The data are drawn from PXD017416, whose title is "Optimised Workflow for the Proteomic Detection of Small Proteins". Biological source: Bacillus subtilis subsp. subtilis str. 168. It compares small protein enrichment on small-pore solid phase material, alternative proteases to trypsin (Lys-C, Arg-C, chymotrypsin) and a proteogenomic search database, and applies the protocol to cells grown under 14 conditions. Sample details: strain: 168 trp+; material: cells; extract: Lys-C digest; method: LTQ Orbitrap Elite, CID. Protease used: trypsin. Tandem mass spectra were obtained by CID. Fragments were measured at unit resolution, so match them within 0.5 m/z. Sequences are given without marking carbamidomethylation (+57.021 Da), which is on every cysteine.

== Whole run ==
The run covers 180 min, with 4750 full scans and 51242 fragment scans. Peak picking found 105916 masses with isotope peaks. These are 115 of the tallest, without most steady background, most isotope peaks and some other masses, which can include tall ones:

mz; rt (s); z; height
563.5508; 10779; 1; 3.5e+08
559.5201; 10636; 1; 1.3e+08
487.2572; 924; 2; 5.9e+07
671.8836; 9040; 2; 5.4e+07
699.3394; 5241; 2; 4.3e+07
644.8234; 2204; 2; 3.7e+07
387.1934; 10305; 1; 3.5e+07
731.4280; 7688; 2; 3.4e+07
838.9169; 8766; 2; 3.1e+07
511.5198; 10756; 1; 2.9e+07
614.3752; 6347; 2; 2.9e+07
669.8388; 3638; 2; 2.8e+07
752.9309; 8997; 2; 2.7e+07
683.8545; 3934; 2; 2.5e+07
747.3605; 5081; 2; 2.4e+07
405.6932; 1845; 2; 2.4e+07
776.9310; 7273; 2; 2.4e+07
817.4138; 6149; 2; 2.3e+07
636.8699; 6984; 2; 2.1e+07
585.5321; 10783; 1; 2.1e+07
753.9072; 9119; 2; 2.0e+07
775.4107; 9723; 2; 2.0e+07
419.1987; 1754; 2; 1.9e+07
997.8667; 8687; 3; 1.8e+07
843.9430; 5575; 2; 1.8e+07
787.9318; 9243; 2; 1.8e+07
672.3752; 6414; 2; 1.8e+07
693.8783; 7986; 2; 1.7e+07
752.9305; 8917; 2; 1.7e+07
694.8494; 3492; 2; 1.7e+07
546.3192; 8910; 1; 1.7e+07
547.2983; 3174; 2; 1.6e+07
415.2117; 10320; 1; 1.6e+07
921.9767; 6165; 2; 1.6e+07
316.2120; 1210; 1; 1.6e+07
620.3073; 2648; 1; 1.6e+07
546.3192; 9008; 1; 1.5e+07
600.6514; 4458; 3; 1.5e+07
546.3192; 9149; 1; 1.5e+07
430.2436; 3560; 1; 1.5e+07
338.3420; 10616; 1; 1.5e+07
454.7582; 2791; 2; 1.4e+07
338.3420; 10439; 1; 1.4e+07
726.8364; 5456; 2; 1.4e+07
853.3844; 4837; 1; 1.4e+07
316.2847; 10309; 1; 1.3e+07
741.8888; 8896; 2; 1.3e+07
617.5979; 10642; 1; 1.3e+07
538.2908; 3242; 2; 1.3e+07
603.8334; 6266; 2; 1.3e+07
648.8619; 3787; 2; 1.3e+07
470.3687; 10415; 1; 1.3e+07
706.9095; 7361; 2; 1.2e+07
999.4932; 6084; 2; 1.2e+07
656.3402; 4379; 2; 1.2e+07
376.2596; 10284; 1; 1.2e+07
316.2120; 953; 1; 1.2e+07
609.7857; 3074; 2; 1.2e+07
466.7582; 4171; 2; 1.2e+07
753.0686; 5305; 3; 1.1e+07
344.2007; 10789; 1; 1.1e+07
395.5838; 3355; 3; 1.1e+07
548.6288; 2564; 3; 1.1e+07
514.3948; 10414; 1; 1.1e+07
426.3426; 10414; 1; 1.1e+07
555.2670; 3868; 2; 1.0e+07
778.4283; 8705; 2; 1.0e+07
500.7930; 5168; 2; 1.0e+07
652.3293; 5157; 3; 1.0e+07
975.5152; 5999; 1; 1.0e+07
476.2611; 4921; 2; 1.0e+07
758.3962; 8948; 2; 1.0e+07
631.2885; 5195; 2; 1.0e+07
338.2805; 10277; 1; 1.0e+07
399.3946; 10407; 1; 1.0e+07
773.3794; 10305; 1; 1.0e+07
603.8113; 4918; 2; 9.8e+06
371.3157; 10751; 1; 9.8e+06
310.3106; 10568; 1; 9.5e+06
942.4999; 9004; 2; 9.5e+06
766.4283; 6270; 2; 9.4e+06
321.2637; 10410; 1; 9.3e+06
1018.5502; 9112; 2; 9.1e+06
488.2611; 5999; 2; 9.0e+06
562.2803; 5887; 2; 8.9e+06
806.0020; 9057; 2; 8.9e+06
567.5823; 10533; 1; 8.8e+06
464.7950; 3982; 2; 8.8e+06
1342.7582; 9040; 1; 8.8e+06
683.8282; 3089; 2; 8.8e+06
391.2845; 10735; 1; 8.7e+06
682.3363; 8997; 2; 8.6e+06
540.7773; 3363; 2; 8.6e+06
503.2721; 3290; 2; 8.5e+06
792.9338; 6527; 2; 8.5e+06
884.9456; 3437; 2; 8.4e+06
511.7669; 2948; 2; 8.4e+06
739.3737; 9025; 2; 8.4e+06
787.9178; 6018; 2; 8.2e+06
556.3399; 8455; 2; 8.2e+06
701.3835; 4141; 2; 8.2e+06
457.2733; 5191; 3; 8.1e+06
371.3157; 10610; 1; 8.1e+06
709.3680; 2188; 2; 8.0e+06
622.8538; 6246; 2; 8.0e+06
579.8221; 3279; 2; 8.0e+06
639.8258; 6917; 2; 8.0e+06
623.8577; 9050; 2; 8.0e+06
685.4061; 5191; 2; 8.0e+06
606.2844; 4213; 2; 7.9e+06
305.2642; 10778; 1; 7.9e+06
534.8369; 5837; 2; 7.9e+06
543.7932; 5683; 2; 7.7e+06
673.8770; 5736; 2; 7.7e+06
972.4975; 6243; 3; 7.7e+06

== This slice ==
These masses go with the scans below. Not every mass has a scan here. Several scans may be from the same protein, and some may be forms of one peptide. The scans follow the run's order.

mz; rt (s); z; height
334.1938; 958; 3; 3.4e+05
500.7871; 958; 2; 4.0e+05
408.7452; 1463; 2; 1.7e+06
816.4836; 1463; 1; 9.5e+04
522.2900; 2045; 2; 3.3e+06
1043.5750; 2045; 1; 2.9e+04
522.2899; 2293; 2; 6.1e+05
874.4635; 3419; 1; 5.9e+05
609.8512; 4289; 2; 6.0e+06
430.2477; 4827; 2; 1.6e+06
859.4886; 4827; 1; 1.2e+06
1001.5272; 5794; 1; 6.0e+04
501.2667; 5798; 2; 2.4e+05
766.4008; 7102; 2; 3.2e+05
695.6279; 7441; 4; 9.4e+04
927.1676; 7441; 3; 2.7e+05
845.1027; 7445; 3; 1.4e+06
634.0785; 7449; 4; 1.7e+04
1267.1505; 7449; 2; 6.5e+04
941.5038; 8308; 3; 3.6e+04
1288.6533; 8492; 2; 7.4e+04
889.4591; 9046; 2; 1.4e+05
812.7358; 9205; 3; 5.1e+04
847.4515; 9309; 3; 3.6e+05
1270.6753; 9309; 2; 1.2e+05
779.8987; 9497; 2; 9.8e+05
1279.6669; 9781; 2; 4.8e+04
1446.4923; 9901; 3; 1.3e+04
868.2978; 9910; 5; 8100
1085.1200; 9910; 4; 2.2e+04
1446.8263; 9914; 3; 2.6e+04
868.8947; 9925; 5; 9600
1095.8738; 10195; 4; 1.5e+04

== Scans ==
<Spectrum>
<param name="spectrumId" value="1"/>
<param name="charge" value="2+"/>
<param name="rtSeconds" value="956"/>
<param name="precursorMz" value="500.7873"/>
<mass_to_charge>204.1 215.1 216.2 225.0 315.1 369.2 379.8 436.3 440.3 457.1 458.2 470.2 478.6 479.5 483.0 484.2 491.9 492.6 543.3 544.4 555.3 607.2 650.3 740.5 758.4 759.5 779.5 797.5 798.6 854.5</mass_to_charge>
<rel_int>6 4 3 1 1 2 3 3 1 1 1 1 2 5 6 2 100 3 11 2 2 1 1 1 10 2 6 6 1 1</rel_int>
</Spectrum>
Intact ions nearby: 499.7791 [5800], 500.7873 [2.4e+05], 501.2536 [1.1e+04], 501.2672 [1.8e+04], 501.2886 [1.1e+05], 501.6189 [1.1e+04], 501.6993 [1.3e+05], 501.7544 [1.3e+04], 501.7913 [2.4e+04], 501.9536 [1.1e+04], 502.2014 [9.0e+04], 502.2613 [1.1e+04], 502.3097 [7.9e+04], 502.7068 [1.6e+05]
Candidates, best first:
* EISKPIEGK - secure
Fragment assignments: 204.1 [y2]; 543.3 [y5]; 758.4 [y7]; 379.8 [y7++]; 436.3 [y8++]; 458.2 [b4]; 555.3 [b5]; 797.5 [b7]; 779.5 [b7-H2O]; 215.1 [a2]; 491.9 [precursor-H2O++]; 544.4 [y5 iso1]; 759.5 [y7 iso1]; 798.6 [b7 iso1]

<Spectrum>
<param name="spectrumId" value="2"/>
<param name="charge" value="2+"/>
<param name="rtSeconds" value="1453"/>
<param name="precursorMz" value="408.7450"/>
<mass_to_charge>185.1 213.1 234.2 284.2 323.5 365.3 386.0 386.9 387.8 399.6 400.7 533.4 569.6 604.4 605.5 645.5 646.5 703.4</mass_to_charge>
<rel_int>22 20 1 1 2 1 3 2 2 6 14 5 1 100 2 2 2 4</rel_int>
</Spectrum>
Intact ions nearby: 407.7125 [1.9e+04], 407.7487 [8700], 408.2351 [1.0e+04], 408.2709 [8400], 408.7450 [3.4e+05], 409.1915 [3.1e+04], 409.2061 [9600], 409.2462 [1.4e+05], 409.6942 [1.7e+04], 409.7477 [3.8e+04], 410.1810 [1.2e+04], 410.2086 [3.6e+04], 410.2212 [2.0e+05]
Candidates, best first:
* LVAEVASK - secure
Fragment assignments: 234.2 [y2]; 533.4 [y5]; 604.4 [y6]; 703.4 [y7]; 213.1 [b2]; 284.2 [b3]; 185.1 [a2]; 399.6 [precursor-H2O++]; 400.7 [precursor-NH3++]; 605.5 [y6 iso1]

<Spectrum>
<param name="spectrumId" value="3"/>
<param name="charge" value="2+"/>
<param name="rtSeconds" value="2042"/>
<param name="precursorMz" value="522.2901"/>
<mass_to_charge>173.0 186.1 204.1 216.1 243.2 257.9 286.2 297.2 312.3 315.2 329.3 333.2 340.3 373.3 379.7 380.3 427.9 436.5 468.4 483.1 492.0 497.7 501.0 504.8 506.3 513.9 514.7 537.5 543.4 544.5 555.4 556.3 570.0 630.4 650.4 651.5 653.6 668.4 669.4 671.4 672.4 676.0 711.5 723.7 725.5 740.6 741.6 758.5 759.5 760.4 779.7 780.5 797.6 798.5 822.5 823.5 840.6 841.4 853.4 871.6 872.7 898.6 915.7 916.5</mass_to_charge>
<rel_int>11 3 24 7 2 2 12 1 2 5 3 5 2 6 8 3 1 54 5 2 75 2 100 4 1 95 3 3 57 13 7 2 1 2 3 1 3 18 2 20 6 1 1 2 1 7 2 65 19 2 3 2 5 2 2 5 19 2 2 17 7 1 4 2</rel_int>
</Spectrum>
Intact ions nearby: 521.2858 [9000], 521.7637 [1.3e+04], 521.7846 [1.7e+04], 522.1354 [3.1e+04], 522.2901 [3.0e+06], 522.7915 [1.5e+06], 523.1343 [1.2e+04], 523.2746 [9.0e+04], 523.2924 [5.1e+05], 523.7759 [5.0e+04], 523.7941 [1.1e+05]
Compared with scan 1, this peptide measures about 43.01 Da heavier. The peaks in common include scan 1's y2, y5, y7 and y8++. Shifted by that mass: scan 1's b7 to 840.6.
Candidates, best first:
* [Carbamyl]-EISKPIEGK - probable
Fragment assignments: 204.1 [y2]; 333.2 [y3]; 543.4 [y5]; 671.4 [y6]; 758.5 [y7]; 871.6 [y8]; 436.5 [y8++]; 173.0 [b1]; 286.2 [b2]; 373.3 [b3]; 840.6 [b7]; 186.1 [y2-H2O]; 315.2 [y3-H2O]; 740.6 [y7-H2O]; 853.4 [y8-H2O]; 822.5 [b7-H2O]; 823.5 [b7-NH3]; 544.5 [y5 iso1]; 672.4 [y6 iso1]; 741.6 [y7-H2O iso1]; 759.5 [y7 iso1]; 841.4 [b7 iso1]; 872.7 [y8 iso1]

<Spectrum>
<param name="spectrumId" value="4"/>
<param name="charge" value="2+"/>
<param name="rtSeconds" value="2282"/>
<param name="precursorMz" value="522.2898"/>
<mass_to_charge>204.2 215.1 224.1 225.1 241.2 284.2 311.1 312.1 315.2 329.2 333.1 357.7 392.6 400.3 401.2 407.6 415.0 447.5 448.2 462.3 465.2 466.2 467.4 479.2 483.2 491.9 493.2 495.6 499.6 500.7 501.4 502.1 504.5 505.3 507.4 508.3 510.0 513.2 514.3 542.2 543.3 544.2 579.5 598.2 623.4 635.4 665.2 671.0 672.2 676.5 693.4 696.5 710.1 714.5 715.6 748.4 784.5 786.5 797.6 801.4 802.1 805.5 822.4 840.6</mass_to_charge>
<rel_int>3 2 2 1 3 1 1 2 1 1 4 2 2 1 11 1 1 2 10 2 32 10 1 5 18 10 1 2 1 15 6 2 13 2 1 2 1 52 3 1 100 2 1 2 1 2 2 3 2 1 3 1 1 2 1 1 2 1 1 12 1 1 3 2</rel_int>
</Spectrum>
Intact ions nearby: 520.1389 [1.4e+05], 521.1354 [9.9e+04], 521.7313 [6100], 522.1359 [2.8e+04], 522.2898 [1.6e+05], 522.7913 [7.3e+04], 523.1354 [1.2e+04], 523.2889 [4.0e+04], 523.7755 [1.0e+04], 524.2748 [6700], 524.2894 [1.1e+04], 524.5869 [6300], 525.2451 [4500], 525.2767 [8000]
Same precursor as scan 3, but 4 min later. A modification may sit on another residue here, which would move the fragments between the two sites. Recurring here: that scan's b7, y2, y3 and y5.
Candidates, best first:
* EISK[Carbamyl]PIEGK - probable
Fragment assignments: 204.2 [y2]; 333.1 [y3]; 543.3 [y5]; 714.5 [y6]; 801.4 [y7]; 401.2 [y7++]; 501.4 [b4]; 840.6 [b7]; 483.2 [b4-H2O]; 693.4 [b6-H2O]; 822.4 [b7-H2O]; 513.2 [precursor-H2O++]; 544.2 [y5 iso1]; 715.6 [y6 iso1]

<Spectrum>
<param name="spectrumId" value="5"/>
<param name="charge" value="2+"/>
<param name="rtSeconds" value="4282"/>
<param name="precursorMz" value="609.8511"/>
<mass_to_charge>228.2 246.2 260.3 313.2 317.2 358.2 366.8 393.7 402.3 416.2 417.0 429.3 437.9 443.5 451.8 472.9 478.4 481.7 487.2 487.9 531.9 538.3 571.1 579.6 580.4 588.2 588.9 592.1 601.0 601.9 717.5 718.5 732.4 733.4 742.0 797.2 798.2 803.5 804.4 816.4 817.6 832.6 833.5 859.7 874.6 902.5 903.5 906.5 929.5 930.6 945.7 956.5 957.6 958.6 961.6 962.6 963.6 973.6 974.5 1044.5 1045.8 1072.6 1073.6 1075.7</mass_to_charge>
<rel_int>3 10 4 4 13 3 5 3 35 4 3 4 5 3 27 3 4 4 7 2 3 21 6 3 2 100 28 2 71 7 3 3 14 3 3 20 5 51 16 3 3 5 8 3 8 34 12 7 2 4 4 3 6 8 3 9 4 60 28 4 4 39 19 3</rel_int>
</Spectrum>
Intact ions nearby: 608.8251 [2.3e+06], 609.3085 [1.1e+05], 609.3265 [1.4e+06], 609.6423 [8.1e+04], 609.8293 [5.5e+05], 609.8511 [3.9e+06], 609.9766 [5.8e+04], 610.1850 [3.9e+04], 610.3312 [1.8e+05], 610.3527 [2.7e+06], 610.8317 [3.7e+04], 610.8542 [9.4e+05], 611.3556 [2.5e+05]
Candidates, best first:
* [Carbamyl]-LRGTFNAVAVK - probable
Fragment assignments: 246.2 [y2]; 317.2 [y3]; 906.5 [y9]; 531.9 [y10++]; 313.2 [b2]; 732.4 [b6]; 803.5 [b7]; 402.3 [b7++]; 902.5 [b8]; 451.8 [b8++]; 973.6 [b9]; 1072.6 [b10]; 228.2 [y2-H2O]; 832.6 [y8-NH3]; 956.5 [b9-NH3]; 601.0 [precursor-H2O++]; 733.4 [b6 iso1]; 804.4 [b7 iso1]; 903.5 [b8 iso1]; 974.5 [b9 iso1]; 1073.6 [b10 iso1]

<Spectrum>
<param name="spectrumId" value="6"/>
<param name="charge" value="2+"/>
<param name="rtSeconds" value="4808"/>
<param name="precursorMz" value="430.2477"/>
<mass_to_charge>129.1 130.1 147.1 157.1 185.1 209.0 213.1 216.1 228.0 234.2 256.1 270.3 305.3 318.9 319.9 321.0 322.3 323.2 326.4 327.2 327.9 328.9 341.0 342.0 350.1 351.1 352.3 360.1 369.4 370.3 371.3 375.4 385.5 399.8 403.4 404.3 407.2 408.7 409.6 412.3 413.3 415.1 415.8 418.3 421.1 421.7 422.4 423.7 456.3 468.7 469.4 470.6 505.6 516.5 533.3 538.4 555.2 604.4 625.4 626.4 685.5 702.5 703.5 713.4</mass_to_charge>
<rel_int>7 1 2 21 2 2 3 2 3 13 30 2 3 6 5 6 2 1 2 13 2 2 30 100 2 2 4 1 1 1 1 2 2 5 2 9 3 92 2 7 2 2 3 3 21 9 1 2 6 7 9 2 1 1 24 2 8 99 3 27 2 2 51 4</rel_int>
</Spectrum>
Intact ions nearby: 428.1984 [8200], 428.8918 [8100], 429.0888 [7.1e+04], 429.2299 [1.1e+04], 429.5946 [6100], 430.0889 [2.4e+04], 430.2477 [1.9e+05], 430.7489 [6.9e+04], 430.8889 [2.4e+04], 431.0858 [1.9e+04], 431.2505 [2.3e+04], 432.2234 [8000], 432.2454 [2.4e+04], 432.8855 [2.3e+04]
Relative to scan 2, this peptide measures about 43.01 Da heavier. Shared peaks include that scan's y2, y5, y6 and y7. Shifted by that mass: that scan's b2 to 256.1, b3 to 327.2.
Candidates, best first:
* [Carbamyl]-LVAEVASK - probable
Fragment assignments: 234.2 [y2]; 305.3 [y3]; 404.3 [y4]; 533.3 [y5]; 604.4 [y6]; 703.5 [y7]; 352.3 [y7++]; 157.1 [b1]; 256.1 [b2]; 327.2 [b3]; 456.3 [b4]; 555.2 [b5]; 626.4 [b6]; 713.4 [b7]; 216.1 [y2-H2O]; 421.1 [precursor-H2O++]

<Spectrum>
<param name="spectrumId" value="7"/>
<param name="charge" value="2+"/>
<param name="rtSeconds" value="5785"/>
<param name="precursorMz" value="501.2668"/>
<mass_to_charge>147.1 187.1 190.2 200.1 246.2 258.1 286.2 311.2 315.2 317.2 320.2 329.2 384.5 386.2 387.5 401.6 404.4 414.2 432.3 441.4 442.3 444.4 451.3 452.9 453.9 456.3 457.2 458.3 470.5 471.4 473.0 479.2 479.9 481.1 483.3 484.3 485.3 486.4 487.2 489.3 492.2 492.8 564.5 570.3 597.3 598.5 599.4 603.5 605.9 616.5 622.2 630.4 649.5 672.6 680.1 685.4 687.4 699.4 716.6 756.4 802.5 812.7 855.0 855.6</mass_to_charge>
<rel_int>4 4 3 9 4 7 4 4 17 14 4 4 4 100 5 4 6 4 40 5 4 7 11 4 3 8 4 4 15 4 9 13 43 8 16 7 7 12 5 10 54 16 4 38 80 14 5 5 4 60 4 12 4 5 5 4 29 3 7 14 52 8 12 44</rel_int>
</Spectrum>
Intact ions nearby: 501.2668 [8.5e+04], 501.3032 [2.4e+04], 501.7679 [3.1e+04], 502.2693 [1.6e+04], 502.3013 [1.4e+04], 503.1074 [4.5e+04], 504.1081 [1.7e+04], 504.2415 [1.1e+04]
Candidates, best first:
* [Carbamyl]-GVDALADAVK - probable
Fragment assignments: 147.1 [y1]; 246.2 [y2]; 317.2 [y3]; 432.3 [y4]; 616.5 [y6]; 687.4 [y7]; 802.5 [y8]; 451.3 [y9++]; 200.1 [b2]; 315.2 [b3]; 386.2 [b4]; 570.3 [b6]; 685.4 [b7]; 756.4 [b8]; 855.6 [b9]; 414.2 [y4-H2O]; 485.3 [y5-H2O]; 486.4 [y5-NH3]; 481.1 [b5-H2O]; 492.2 [precursor-H2O++]

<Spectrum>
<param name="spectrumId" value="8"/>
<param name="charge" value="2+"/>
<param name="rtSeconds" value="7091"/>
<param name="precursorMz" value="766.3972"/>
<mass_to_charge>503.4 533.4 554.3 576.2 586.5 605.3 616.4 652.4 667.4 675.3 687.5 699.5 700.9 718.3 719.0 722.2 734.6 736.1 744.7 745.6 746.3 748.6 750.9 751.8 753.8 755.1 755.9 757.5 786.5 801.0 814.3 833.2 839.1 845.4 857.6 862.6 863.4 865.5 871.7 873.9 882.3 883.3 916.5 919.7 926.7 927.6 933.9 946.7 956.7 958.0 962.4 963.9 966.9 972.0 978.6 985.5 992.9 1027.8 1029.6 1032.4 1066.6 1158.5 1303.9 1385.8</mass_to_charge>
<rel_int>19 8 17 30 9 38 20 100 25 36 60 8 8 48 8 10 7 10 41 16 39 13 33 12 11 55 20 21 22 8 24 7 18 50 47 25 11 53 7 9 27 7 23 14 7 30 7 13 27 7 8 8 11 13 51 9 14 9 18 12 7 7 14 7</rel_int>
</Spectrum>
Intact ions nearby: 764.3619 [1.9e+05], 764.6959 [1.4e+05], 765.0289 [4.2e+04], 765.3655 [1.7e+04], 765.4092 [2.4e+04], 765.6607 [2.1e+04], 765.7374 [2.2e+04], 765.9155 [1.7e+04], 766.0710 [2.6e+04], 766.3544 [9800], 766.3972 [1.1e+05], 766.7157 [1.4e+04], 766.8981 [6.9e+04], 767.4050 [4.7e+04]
Candidates, best first:
* GM[Oxidation]EQAVNVAIENLK - uncertain
* IDPDILFISANEGK - outside chance
More than one sequence is compatible with the scan.
Fragment assignments, assuming the first: 503.4 [y4]; 616.4 [y5]; 687.5 [y6]; 786.5 [y7]; 533.4 [b5]; 746.3 [b7]; 845.4 [b8]; 916.5 [b9]; 1029.6 [b10]; 1158.5 [b11]; 1385.8 [b13]; 757.5 [precursor-H2O++]

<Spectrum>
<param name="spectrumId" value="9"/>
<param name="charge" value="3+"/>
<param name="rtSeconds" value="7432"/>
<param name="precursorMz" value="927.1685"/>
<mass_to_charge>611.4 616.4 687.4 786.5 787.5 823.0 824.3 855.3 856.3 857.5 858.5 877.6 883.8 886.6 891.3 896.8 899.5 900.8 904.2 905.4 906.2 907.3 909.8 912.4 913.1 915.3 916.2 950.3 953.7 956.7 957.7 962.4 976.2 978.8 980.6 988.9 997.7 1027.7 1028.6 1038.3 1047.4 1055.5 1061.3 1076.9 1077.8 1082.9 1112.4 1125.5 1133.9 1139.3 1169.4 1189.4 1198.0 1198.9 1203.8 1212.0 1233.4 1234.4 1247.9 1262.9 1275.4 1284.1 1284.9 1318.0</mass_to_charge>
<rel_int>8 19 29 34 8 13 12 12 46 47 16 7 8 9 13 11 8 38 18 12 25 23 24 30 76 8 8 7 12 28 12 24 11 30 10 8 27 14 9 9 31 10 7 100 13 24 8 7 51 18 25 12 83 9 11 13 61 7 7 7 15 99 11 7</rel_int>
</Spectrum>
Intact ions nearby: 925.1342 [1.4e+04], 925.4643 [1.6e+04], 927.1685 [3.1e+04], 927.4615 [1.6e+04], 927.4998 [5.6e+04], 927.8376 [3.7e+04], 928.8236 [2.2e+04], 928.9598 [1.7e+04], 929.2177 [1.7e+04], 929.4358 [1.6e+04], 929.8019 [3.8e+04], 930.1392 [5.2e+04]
Candidates, best first:
* NVTAGANPVGVRKGMEQAVNVAIENLK - secure
Fragment assignments: 616.4 [y5]; 687.4 [y6]; 786.5 [y7]; 950.3 [y17++]; 978.8 [y18++]; 1076.9 [y20++]; 1133.9 [y21++]; 1169.4 [y22++]; 1198.0 [y23++]; 1233.4 [y24++]; 1284.1 [y25++]; 856.3 [y25+++]; 824.3 [b9]; 980.6 [b11]; 891.3 [b18++]; 997.7 [b20++]; 1047.4 [b21++]; 1082.9 [b22++]; 1139.3 [b23++]; 1203.8 [b24++]; 611.4 [b7-NH3]; 900.8 [y16++ or y8]; 787.5 [y7 iso1]

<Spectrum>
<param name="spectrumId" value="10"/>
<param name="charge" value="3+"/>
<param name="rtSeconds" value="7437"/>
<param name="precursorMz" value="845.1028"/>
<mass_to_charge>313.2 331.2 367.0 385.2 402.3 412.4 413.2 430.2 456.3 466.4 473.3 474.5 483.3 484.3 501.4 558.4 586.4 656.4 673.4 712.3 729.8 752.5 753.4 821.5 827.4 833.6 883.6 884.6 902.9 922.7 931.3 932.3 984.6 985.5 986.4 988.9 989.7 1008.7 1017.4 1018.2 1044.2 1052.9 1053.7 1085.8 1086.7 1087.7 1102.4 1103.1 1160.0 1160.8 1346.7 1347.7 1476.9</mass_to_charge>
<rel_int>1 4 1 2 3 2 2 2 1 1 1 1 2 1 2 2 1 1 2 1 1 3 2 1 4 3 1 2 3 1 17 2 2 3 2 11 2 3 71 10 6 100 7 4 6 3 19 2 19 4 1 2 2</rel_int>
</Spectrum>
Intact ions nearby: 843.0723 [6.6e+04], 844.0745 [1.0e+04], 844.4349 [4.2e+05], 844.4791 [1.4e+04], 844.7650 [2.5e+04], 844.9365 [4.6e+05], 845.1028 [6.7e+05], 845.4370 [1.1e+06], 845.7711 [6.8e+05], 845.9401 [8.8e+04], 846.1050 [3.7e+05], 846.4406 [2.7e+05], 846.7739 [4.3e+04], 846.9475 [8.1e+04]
Candidates, best first:
* TNDVAGDGTTTATVLAQAMIREGLK - probable
Fragment assignments: 902.9 [y17++]; 931.3 [y18++]; 988.9 [y19++]; 1017.4 [y20++]; 1052.9 [y21++]; 1102.4 [y22++]; 1160.0 [y23++]; 331.2 [b3]; 430.2 [b4]; 402.3 [a4]

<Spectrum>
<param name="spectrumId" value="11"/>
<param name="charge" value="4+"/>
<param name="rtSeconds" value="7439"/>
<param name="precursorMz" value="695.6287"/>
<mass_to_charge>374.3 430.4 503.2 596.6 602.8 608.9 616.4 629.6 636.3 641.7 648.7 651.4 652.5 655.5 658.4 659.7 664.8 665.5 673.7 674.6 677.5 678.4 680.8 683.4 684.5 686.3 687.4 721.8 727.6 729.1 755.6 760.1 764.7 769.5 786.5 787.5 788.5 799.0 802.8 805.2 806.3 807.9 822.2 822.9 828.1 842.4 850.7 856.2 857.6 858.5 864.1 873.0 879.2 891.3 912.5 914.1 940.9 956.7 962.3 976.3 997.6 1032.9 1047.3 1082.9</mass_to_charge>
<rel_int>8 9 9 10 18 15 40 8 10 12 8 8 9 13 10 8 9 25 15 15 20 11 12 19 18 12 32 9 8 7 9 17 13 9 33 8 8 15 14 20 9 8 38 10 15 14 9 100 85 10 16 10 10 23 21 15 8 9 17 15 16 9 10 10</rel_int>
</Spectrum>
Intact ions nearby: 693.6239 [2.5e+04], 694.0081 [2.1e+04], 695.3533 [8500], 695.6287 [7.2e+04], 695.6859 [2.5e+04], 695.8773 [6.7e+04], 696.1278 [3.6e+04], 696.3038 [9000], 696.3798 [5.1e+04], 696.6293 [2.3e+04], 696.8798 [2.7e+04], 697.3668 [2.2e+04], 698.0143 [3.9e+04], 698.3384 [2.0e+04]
The same neutral mass as scan 9, at another charge and at about the same time. Shared peaks include that scan's b18++, b20++, b21++, b22++, y5, y6 and y7.
Candidates, best first:
* NVTAGANPVGVRKGMEQAVNVAIENLK - probable
Fragment assignments: 374.3 [y3]; 503.2 [y4]; 616.4 [y5]; 687.4 [y6]; 786.5 [y7]; 822.2 [y15++]; 891.3 [b18++]; 997.6 [b20++]; 1047.3 [b21++]; 1082.9 [b22++]; 787.5 [y7 iso1]

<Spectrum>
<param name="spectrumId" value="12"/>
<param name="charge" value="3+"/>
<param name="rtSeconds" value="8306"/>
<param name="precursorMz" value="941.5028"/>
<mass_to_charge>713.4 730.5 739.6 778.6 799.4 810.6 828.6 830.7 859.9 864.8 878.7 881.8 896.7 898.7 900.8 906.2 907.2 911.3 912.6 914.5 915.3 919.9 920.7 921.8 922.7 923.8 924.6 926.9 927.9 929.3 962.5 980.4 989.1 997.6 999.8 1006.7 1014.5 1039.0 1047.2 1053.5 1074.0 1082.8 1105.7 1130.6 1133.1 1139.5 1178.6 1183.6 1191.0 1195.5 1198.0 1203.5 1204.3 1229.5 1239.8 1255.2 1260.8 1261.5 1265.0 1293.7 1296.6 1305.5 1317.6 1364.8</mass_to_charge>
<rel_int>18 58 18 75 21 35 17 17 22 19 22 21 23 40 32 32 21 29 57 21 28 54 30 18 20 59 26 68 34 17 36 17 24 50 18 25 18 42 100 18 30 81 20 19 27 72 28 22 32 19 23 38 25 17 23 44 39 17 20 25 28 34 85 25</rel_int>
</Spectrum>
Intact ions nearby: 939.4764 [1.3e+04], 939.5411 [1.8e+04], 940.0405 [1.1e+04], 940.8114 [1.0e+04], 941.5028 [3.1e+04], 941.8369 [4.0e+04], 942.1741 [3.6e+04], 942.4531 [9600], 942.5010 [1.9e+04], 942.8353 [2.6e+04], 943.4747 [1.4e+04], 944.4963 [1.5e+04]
Candidates, best first: no confident match

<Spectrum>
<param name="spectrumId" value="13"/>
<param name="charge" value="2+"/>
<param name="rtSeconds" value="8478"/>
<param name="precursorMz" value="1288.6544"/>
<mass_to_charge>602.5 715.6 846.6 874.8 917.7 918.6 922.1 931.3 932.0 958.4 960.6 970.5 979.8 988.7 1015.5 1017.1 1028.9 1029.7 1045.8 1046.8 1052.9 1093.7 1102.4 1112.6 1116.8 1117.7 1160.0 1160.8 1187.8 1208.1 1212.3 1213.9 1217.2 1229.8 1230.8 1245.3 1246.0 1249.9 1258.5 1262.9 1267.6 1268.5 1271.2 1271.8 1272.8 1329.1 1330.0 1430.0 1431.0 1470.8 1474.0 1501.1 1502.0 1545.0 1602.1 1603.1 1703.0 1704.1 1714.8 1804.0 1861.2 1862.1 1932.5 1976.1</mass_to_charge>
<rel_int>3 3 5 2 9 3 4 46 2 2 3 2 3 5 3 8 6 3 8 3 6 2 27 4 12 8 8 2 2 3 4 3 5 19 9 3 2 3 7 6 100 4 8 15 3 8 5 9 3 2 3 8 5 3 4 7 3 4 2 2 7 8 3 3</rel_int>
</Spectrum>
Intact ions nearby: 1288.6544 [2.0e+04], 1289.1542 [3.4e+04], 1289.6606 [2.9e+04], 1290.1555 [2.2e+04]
Compared with scan 10, this peptide measures about 43.01 Da heavier. Recurring here: scan 10's y18++, y19++ and y22++.
Candidates, best first:
* [Carbamyl]-TNDVAGDGTTTATVLAQAMIREGLK - favoured
Fragment assignments: 602.5 [y5]; 715.6 [y6]; 846.6 [y7]; 917.7 [y8]; 1045.8 [y9]; 1116.8 [y10]; 1229.8 [y11]; 1329.1 [y12]; 1430.0 [y13]; 1501.1 [y14]; 1602.1 [y15]; 1861.2 [y18]; 931.3 [y18++]; 1976.1 [y19]; 988.7 [y19++]; 1102.4 [y22++]; 918.6 [y8 iso1]; 1046.8 [y9 iso1]; 1117.7 [y10 iso1]; 1230.8 [y11 iso1]; 1330.0 [y12 iso1]; 1431.0 [y13 iso1]; 1502.0 [y14 iso1]

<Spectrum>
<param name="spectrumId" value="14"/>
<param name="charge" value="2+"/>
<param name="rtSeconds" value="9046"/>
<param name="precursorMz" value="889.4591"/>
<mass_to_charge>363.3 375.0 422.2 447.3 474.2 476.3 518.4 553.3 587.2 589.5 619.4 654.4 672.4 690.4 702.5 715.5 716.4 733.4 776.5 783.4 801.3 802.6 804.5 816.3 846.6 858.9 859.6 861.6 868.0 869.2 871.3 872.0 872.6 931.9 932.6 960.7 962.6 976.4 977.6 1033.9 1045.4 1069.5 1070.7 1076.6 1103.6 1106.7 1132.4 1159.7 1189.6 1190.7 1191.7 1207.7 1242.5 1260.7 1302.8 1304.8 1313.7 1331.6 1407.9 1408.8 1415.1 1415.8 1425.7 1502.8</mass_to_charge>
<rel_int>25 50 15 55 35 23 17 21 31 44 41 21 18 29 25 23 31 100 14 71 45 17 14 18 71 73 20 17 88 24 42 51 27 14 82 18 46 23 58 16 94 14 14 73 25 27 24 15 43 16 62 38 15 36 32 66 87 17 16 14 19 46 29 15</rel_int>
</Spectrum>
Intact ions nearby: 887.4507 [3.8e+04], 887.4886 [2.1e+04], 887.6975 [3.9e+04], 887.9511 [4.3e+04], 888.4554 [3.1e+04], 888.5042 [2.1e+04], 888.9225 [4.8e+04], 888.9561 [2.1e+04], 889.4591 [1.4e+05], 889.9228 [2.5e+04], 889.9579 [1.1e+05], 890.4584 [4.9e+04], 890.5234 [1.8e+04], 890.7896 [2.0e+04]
Candidates, best first:
* [Carbamyl]-MEAVLDNPYILITDK - probable
Fragment assignments: 363.3 [y3]; 476.3 [y4]; 589.5 [y5]; 702.5 [y6]; 962.6 [y8]; 1076.6 [y9]; 1191.7 [y10]; 1304.8 [y11]; 802.6 [y14++]; 474.2 [b4]; 587.2 [b5]; 816.3 [b7]; 1189.6 [b10]; 1302.8 [b11]; 1415.8 [b12]; 1190.7 [b10 iso1]

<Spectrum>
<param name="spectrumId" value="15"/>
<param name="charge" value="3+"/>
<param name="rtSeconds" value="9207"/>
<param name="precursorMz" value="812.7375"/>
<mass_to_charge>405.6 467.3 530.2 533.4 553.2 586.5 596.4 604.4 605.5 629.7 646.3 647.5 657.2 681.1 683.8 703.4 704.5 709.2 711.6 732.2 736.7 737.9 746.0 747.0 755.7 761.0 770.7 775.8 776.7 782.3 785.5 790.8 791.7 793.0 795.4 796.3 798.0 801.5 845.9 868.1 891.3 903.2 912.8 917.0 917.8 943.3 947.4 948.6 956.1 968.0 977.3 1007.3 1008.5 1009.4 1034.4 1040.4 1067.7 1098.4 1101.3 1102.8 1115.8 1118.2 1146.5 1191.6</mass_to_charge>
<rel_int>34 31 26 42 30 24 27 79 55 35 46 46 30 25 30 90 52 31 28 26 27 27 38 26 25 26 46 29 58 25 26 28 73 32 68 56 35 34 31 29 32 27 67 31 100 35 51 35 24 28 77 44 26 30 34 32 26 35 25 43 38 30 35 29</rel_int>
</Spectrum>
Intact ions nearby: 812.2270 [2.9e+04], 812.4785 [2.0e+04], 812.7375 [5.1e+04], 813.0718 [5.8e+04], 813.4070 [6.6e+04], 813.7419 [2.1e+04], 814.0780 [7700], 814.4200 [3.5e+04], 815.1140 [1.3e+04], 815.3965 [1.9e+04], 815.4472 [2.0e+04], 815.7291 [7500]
Candidates, best first:
* EIELEDAFENMGAK[Carbamyl]LVAEVASK - uncertain
Fragment assignments: 533.4 [y5]; 604.4 [y6]; 703.4 [y7]; 530.2 [y10++]; 1115.8 [y11]; 732.2 [y20+++]; 947.4 [b8]; 917.0 [b16++]; 736.7 [y14-H2O++]; 903.2 [y17-H2O++]; 596.4 [b5-H2O]; 782.3 [b7-H2O]; 586.5 [y6-H2O or a5]; 681.1 [y13++ or b12-H2O++]; 704.5 [y7 iso1]; 948.6 [b8 iso1]

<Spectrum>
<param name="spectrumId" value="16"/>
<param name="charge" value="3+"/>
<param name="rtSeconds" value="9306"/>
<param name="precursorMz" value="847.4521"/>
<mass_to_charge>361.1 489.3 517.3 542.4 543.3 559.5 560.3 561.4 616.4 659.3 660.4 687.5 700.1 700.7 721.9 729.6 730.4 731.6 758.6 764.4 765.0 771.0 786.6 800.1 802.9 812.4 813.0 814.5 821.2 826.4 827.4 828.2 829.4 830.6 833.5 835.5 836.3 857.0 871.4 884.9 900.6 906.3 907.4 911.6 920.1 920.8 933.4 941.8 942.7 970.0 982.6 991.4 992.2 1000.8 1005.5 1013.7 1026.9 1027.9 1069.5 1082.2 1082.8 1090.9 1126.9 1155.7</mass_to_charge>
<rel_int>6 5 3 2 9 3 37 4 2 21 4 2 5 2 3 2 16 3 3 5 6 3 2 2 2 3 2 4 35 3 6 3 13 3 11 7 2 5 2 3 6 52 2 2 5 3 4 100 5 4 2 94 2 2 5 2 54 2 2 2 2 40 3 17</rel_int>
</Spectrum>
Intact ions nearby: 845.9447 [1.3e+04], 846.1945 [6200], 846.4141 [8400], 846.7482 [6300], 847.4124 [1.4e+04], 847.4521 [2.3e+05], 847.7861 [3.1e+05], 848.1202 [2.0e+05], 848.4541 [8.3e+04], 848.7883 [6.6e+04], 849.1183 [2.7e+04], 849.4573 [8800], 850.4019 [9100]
Candidates, best first:
* [Carbamyl]-GMEQAVNVAIENLKEISKPIEGK - probable
Fragment assignments: 543.3 [y5]; 758.6 [y7]; 941.8 [y17++]; 991.4 [y18++]; 1026.9 [y19++]; 1090.9 [y20++]; 361.1 [b3]; 489.3 [b4]; 560.3 [b5]; 659.3 [b6]; 771.0 [b14++]; 561.4 [b5 iso1]; 660.4 [b6 iso1]

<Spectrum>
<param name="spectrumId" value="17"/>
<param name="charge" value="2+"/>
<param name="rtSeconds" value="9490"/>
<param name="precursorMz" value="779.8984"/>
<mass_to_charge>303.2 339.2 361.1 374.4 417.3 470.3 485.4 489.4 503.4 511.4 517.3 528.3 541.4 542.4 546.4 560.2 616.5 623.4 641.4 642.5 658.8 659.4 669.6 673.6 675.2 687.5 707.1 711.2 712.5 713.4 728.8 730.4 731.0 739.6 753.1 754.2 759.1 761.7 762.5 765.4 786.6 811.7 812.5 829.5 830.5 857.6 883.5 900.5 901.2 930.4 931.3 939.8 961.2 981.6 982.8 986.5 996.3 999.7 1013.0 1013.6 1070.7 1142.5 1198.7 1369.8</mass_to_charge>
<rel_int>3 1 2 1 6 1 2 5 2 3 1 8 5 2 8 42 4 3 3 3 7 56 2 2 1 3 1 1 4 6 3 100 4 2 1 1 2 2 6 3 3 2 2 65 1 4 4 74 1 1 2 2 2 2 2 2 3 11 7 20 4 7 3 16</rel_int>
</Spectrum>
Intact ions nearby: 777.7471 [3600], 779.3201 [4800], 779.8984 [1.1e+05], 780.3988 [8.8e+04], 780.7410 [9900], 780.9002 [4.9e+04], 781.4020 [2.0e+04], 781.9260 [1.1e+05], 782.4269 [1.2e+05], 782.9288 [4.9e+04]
Against scan 16, the neutral mass is about 981.55 Da lighter. Recurring here: that scan's b4, b5 and b6.
Candidates, best first:
* [Carbamyl]-GMEQAVNVAIENLK - probable
* GMEQAVNVAIENLK[Carbamyl] - outside chance
Same sequence; the site is what is uncertain.
Fragment assignments, assuming the first: 374.4 [y3]; 503.4 [y4]; 616.5 [y5]; 687.5 [y6]; 786.6 [y7]; 900.5 [y8]; 999.7 [y9]; 1070.7 [y10]; 1198.7 [y11]; 730.4 [y13++]; 489.4 [b4]; 560.2 [b5]; 659.4 [b6]; 485.4 [y4-H2O]; 883.5 [y8-NH3]; 981.6 [y9-H2O]; 641.4 [b6-H2O]; 642.5 [b6-NH3]

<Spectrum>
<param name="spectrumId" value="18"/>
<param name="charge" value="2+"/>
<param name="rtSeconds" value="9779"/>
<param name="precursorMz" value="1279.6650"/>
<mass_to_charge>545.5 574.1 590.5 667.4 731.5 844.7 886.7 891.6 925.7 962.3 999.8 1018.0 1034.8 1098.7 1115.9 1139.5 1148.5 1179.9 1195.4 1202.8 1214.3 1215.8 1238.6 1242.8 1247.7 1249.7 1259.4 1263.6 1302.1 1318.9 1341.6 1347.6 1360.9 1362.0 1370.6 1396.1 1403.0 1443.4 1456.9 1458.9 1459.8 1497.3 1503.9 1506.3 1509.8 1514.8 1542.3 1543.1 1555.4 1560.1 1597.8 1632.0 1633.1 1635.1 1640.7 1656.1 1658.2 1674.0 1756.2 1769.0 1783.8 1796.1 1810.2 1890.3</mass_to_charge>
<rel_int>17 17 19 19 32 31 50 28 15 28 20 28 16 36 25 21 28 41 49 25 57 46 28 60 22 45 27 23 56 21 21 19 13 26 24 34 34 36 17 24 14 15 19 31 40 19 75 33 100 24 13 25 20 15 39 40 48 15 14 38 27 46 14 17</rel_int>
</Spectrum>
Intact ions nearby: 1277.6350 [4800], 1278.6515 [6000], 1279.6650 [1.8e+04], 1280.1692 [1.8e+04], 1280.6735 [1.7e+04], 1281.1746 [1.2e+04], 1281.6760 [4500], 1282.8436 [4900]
Candidates, best first:
* [Carbamyl]-AMLEDIAVLTGGEVITEDLGLDLK - uncertain
Fragment assignments: 545.5 [y5]; 1215.8 [y11]; 1458.9 [y14]; 886.7 [y17++]; 1139.5 [b11-H2O]; 1459.8 [y14 iso1]

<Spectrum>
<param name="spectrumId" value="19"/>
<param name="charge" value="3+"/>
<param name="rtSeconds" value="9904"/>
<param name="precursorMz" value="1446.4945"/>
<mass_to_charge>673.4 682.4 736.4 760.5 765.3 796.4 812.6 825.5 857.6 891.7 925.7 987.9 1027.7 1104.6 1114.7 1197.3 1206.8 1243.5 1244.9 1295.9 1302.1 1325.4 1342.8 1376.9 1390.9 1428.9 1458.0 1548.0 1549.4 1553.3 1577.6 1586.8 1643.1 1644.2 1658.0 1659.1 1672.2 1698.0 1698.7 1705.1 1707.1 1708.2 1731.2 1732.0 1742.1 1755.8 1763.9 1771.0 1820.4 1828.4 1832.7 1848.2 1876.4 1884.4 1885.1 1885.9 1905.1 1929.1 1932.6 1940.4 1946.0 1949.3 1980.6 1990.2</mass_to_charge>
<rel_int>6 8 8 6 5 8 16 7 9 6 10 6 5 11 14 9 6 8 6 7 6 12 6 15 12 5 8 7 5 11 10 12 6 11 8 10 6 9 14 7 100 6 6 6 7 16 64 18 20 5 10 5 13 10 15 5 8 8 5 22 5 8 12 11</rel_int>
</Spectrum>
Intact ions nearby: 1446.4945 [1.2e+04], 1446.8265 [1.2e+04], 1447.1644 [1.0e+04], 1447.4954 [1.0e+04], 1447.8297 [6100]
Candidates, best first:
* ITNIQEILPVLEQVVQQGKPLLLIAEDVEGEALATLVVNK - probable
Fragment assignments: 673.4 [y6]; 857.6 [y8]; 1114.7 [y11]; 1342.8 [y13]; 1458.0 [y14]; 1586.8 [y15]; 1658.0 [y16]; 1771.0 [y17]; 1707.1 [y32++]; 1763.9 [y33++]; 1820.4 [y34++]; 812.6 [b7]; 925.7 [b8]; 1548.0 [b28++]; 1940.4 [b36++]; 1698.0 [y32-H2O++]; 1672.2 [b15-H2O]; 1929.1 [b17-NH3]; 1980.6 [b37-H2O++]; 1206.8 [a11]; 682.4 [b6-NH3 or b12++]; 1884.4 [y35++ or y18]

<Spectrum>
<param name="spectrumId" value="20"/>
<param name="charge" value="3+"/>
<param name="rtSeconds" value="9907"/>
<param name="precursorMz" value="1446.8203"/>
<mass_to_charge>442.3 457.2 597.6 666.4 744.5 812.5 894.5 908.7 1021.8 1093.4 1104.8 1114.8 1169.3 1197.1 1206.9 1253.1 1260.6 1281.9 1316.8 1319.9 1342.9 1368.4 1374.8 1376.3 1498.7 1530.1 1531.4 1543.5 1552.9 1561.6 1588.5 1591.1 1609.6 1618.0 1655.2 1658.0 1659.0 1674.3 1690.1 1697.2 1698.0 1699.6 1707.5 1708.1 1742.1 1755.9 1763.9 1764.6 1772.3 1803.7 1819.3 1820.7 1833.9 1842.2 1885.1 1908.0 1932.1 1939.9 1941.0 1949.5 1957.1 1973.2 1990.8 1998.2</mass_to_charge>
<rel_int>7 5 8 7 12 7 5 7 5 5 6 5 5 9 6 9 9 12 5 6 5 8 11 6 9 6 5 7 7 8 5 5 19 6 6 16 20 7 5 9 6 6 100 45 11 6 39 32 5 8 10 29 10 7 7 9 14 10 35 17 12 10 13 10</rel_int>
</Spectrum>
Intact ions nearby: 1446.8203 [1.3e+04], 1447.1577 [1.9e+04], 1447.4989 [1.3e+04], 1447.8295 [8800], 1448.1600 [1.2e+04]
Relative to scan 19, this peptide measures about 0.98 Da heavier. Shared peaks include scan 19's b7, y11, y13, y16, y32++, y33++ and y34++.
Candidates, best first:
* ITNIQEILPVLEQVVQ[Deamidated]QGKPLLLIAEDVEGEALATLVVNK - uncertain
* ITNIQEILPVLEQVVQQ[Deamidated]GKPLLLIAEDVEGEALATLVVNK - outside chance
Same sequence; the site is what is uncertain.
Fragment assignments, assuming the first: 744.5 [y7]; 1114.8 [y11]; 1342.9 [y13]; 1658.0 [y16]; 1197.1 [y23++]; 1260.6 [y24++]; 1374.8 [y26++]; 1552.9 [y29++]; 1609.6 [y30++]; 1659.0 [y31++]; 1707.5 [y32++]; 1763.9 [y33++]; 1820.7 [y34++]; 1885.1 [y35++]; 1949.5 [y36++]; 812.5 [b7]; 1591.1 [b14]; 1690.1 [b15]; 1819.3 [b16]; 1833.9 [b34++]; 1941.0 [b36++]; 908.7 [b8-NH3]; 1697.2 [b31-H2O++]; 1206.9 [a11]

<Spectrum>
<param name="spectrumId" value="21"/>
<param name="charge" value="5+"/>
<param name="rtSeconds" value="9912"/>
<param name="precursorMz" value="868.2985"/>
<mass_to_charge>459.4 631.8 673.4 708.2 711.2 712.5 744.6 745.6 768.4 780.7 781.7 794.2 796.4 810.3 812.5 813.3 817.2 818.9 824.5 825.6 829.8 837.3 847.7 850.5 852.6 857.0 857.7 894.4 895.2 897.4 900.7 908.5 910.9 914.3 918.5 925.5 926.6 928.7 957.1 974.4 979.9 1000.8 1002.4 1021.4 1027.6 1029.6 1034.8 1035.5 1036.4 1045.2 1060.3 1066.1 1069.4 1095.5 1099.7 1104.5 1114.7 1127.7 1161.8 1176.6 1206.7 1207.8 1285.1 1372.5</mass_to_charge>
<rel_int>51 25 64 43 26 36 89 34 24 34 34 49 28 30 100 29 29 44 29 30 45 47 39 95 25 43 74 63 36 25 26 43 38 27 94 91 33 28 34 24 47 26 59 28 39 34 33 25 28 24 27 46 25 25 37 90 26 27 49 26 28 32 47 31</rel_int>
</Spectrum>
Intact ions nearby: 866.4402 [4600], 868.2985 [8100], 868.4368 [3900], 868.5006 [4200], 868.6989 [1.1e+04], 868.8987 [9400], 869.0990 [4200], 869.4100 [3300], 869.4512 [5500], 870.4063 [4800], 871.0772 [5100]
The same neutral mass as scan 19, in a different charge state and at about the same time. Recurring here: that scan's b7, b8, y6, y8 and y11.
Candidates, best first:
* ITNIQEILPVLEQVVQQGKPLLLIAEDVEGEALATLVVNK - probable
Fragment assignments: 459.4 [y4]; 673.4 [y6]; 744.6 [y7]; 857.7 [y8]; 928.7 [y9]; 1114.7 [y11]; 1104.5 [y21++]; 1035.5 [y29+++]; 812.5 [b7]; 925.5 [b8]; 745.6 [y7 iso1]; 926.6 [b8 iso1]

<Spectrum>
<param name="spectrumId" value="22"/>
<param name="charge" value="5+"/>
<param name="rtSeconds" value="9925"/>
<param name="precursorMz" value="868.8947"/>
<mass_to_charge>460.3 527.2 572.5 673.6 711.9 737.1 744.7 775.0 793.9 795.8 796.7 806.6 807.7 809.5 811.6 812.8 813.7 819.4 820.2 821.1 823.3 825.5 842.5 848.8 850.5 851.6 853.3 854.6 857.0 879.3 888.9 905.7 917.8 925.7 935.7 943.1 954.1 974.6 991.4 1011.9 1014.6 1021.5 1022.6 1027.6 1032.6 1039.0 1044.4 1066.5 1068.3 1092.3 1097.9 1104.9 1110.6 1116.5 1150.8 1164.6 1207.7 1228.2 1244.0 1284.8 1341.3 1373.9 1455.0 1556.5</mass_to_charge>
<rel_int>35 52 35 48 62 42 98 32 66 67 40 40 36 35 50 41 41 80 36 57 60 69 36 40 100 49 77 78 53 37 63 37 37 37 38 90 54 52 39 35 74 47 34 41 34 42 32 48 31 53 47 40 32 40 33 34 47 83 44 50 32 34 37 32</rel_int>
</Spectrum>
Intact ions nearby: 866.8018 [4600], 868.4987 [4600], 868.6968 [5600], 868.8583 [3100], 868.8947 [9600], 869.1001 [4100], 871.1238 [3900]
Candidates, best first:
* ITNIQEILPVLEQ[Deamidated]VVQQGKPLLLIAEDVEGEALATLVVNK with an M+2 precursor - outside chance
* ITN[Deamidated]IQEILPVLEQVVQQGKPLLLIAEDVEGEALATLVVNK with an M+2 precursor - outside chance
* ITNIQEILPVLEQVVQ[Deamidated]QGKPLLLIAEDVEGEALATLVVNK with an M+2 precursor - outside chance
* ITNIQEILPVLEQVVQQ[Deamidated]GKPLLLIAEDVEGEALATLVVNK with an M+2 precursor - outside chance
Fragment assignments, assuming the first: 572.5 [y5]; 673.6 [y6]; 925.7 [b8]; 1228.2 [b22++]; 1284.8 [b23++]; 1341.3 [b24++]

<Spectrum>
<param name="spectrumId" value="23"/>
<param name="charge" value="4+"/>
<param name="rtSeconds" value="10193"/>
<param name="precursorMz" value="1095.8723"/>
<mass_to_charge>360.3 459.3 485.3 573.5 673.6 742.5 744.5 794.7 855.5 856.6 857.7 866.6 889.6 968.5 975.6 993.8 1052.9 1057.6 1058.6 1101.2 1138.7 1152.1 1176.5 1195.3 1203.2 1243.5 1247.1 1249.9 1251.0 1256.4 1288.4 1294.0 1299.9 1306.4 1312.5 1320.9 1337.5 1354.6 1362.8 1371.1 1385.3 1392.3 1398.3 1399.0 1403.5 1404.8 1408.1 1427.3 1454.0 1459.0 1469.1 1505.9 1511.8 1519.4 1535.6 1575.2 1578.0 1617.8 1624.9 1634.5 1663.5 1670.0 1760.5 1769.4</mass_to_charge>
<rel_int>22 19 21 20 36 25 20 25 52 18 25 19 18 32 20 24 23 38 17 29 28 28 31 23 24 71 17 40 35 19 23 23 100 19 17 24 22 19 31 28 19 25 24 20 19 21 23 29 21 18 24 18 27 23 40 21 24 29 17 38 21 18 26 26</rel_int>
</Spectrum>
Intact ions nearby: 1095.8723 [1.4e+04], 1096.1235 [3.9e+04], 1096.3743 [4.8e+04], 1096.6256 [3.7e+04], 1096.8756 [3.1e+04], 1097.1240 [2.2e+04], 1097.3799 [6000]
Candidates, best first:
* [Carbamyl]-ITNIQEILPVLEQVVQQGKPLLLIAEDVEGEALATLVVNK - outside chance
Fragment assignments: 360.3 [y3]; 459.3 [y4]; 673.6 [y6]; 744.5 [y7]; 857.7 [y8]; 1057.6 [y10]; 1243.5 [y12]; 1138.7 [y32+++]; 1299.9 [y36+++]; 1337.5 [y37+++]; 485.3 [b4]; 742.5 [b6]; 855.5 [b7]; 968.5 [b8]; 856.6 [b7 iso1]; 1058.6 [y10 iso1]

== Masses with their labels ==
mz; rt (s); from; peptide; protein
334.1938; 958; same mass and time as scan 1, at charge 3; EISKPIEGK; groEL
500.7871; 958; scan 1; EISKPIEGK; groEL
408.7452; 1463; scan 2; LVAEVASK; groEL
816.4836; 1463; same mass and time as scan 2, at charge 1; LVAEVASK; groEL
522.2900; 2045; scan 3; [Carbamyl]-EISKPIEGK; groEL
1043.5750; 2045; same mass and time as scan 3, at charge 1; [Carbamyl]-EISKPIEGK; groEL
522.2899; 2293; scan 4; EISK[Carbamyl]PIEGK; groEL
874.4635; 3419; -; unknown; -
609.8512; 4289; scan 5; [Carbamyl]-LRGTFNAVAVK; groEL
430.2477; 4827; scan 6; [Carbamyl]-LVAEVASK; groEL
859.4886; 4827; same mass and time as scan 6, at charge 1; [Carbamyl]-LVAEVASK; groEL
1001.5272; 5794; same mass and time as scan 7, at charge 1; [Carbamyl]-GVDALADAVK; groEL
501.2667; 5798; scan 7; [Carbamyl]-GVDALADAVK; groEL
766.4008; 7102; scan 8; GM[Oxidation]EQAVNVAIENLK (uncertain); a variant or close relative of groEL, if the peptide is right
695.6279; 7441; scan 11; NVTAGANPVGVRKGMEQAVNVAIENLK; a variant or close relative of groEL
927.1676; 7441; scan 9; NVTAGANPVGVRKGMEQAVNVAIENLK; a variant or close relative of groEL
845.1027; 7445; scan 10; TNDVAGDGTTTATVLAQAMIREGLK; groEL
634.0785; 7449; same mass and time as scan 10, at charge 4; TNDVAGDGTTTATVLAQAMIREGLK; groEL
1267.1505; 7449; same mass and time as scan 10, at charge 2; TNDVAGDGTTTATVLAQAMIREGLK; groEL
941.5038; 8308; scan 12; unknown; -
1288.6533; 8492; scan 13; [Carbamyl]-TNDVAGDGTTTATVLAQAMIREGLK (uncertain); groEL, if the peptide is right
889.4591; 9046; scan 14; [Carbamyl]-MEAVLDNPYILITDK; groEL
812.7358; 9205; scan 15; EIELEDAFENMGAK[Carbamyl]LVAEVASK (only a guess); groEL, if the peptide is right
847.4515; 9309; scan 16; [Carbamyl]-GMEQAVNVAIENLKEISKPIEGK; a variant or close relative of groEL
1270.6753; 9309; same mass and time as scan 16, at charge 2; [Carbamyl]-GMEQAVNVAIENLKEISKPIEGK; a variant or close relative of groEL
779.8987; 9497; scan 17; [Carbamyl]-GMEQAVNVAIENLK (site uncertain); a variant or close relative of groEL
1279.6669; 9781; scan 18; [Carbamyl]-AMLEDIAVLTGGEVITEDLGLDLK (only a guess); groEL, if the peptide is right
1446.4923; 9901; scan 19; ITNIQEILPVLEQVVQQGKPLLLIAEDVEGEALATLVVNK; groEL
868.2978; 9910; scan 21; ITNIQEILPVLEQVVQQGKPLLLIAEDVEGEALATLVVNK; groEL
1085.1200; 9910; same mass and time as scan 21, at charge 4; ITNIQEILPVLEQVVQQGKPLLLIAEDVEGEALATLVVNK; groEL
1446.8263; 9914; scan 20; ITNIQEILPVLEQVVQ[Deamidated]QGKPLLLIAEDVEGEALATLVVNK (uncertain); groEL, if the peptide is right
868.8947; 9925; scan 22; ITNIQEILPVLEQ[Deamidated]VVQQGKPLLLIAEDVEGEALATLVVNK with an M+2 precursor (only a guess); groEL, if the peptide is right
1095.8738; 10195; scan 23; [Carbamyl]-ITNIQEILPVLEQVVQQGKPLLLIAEDVEGEALATLVVNK (only a guess); groEL, if the peptide is right

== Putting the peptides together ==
- Scans 1, 2, 3, 4, 5, 6, 7, 9, 10, 11, 14, 16, 17, 19 and 21: 10 peptides of Chaperonin GroEL (groEL, P28598) or of its close relatives. Scans 8, 13, 15, 18, 20, 22 and 23 may belong here too.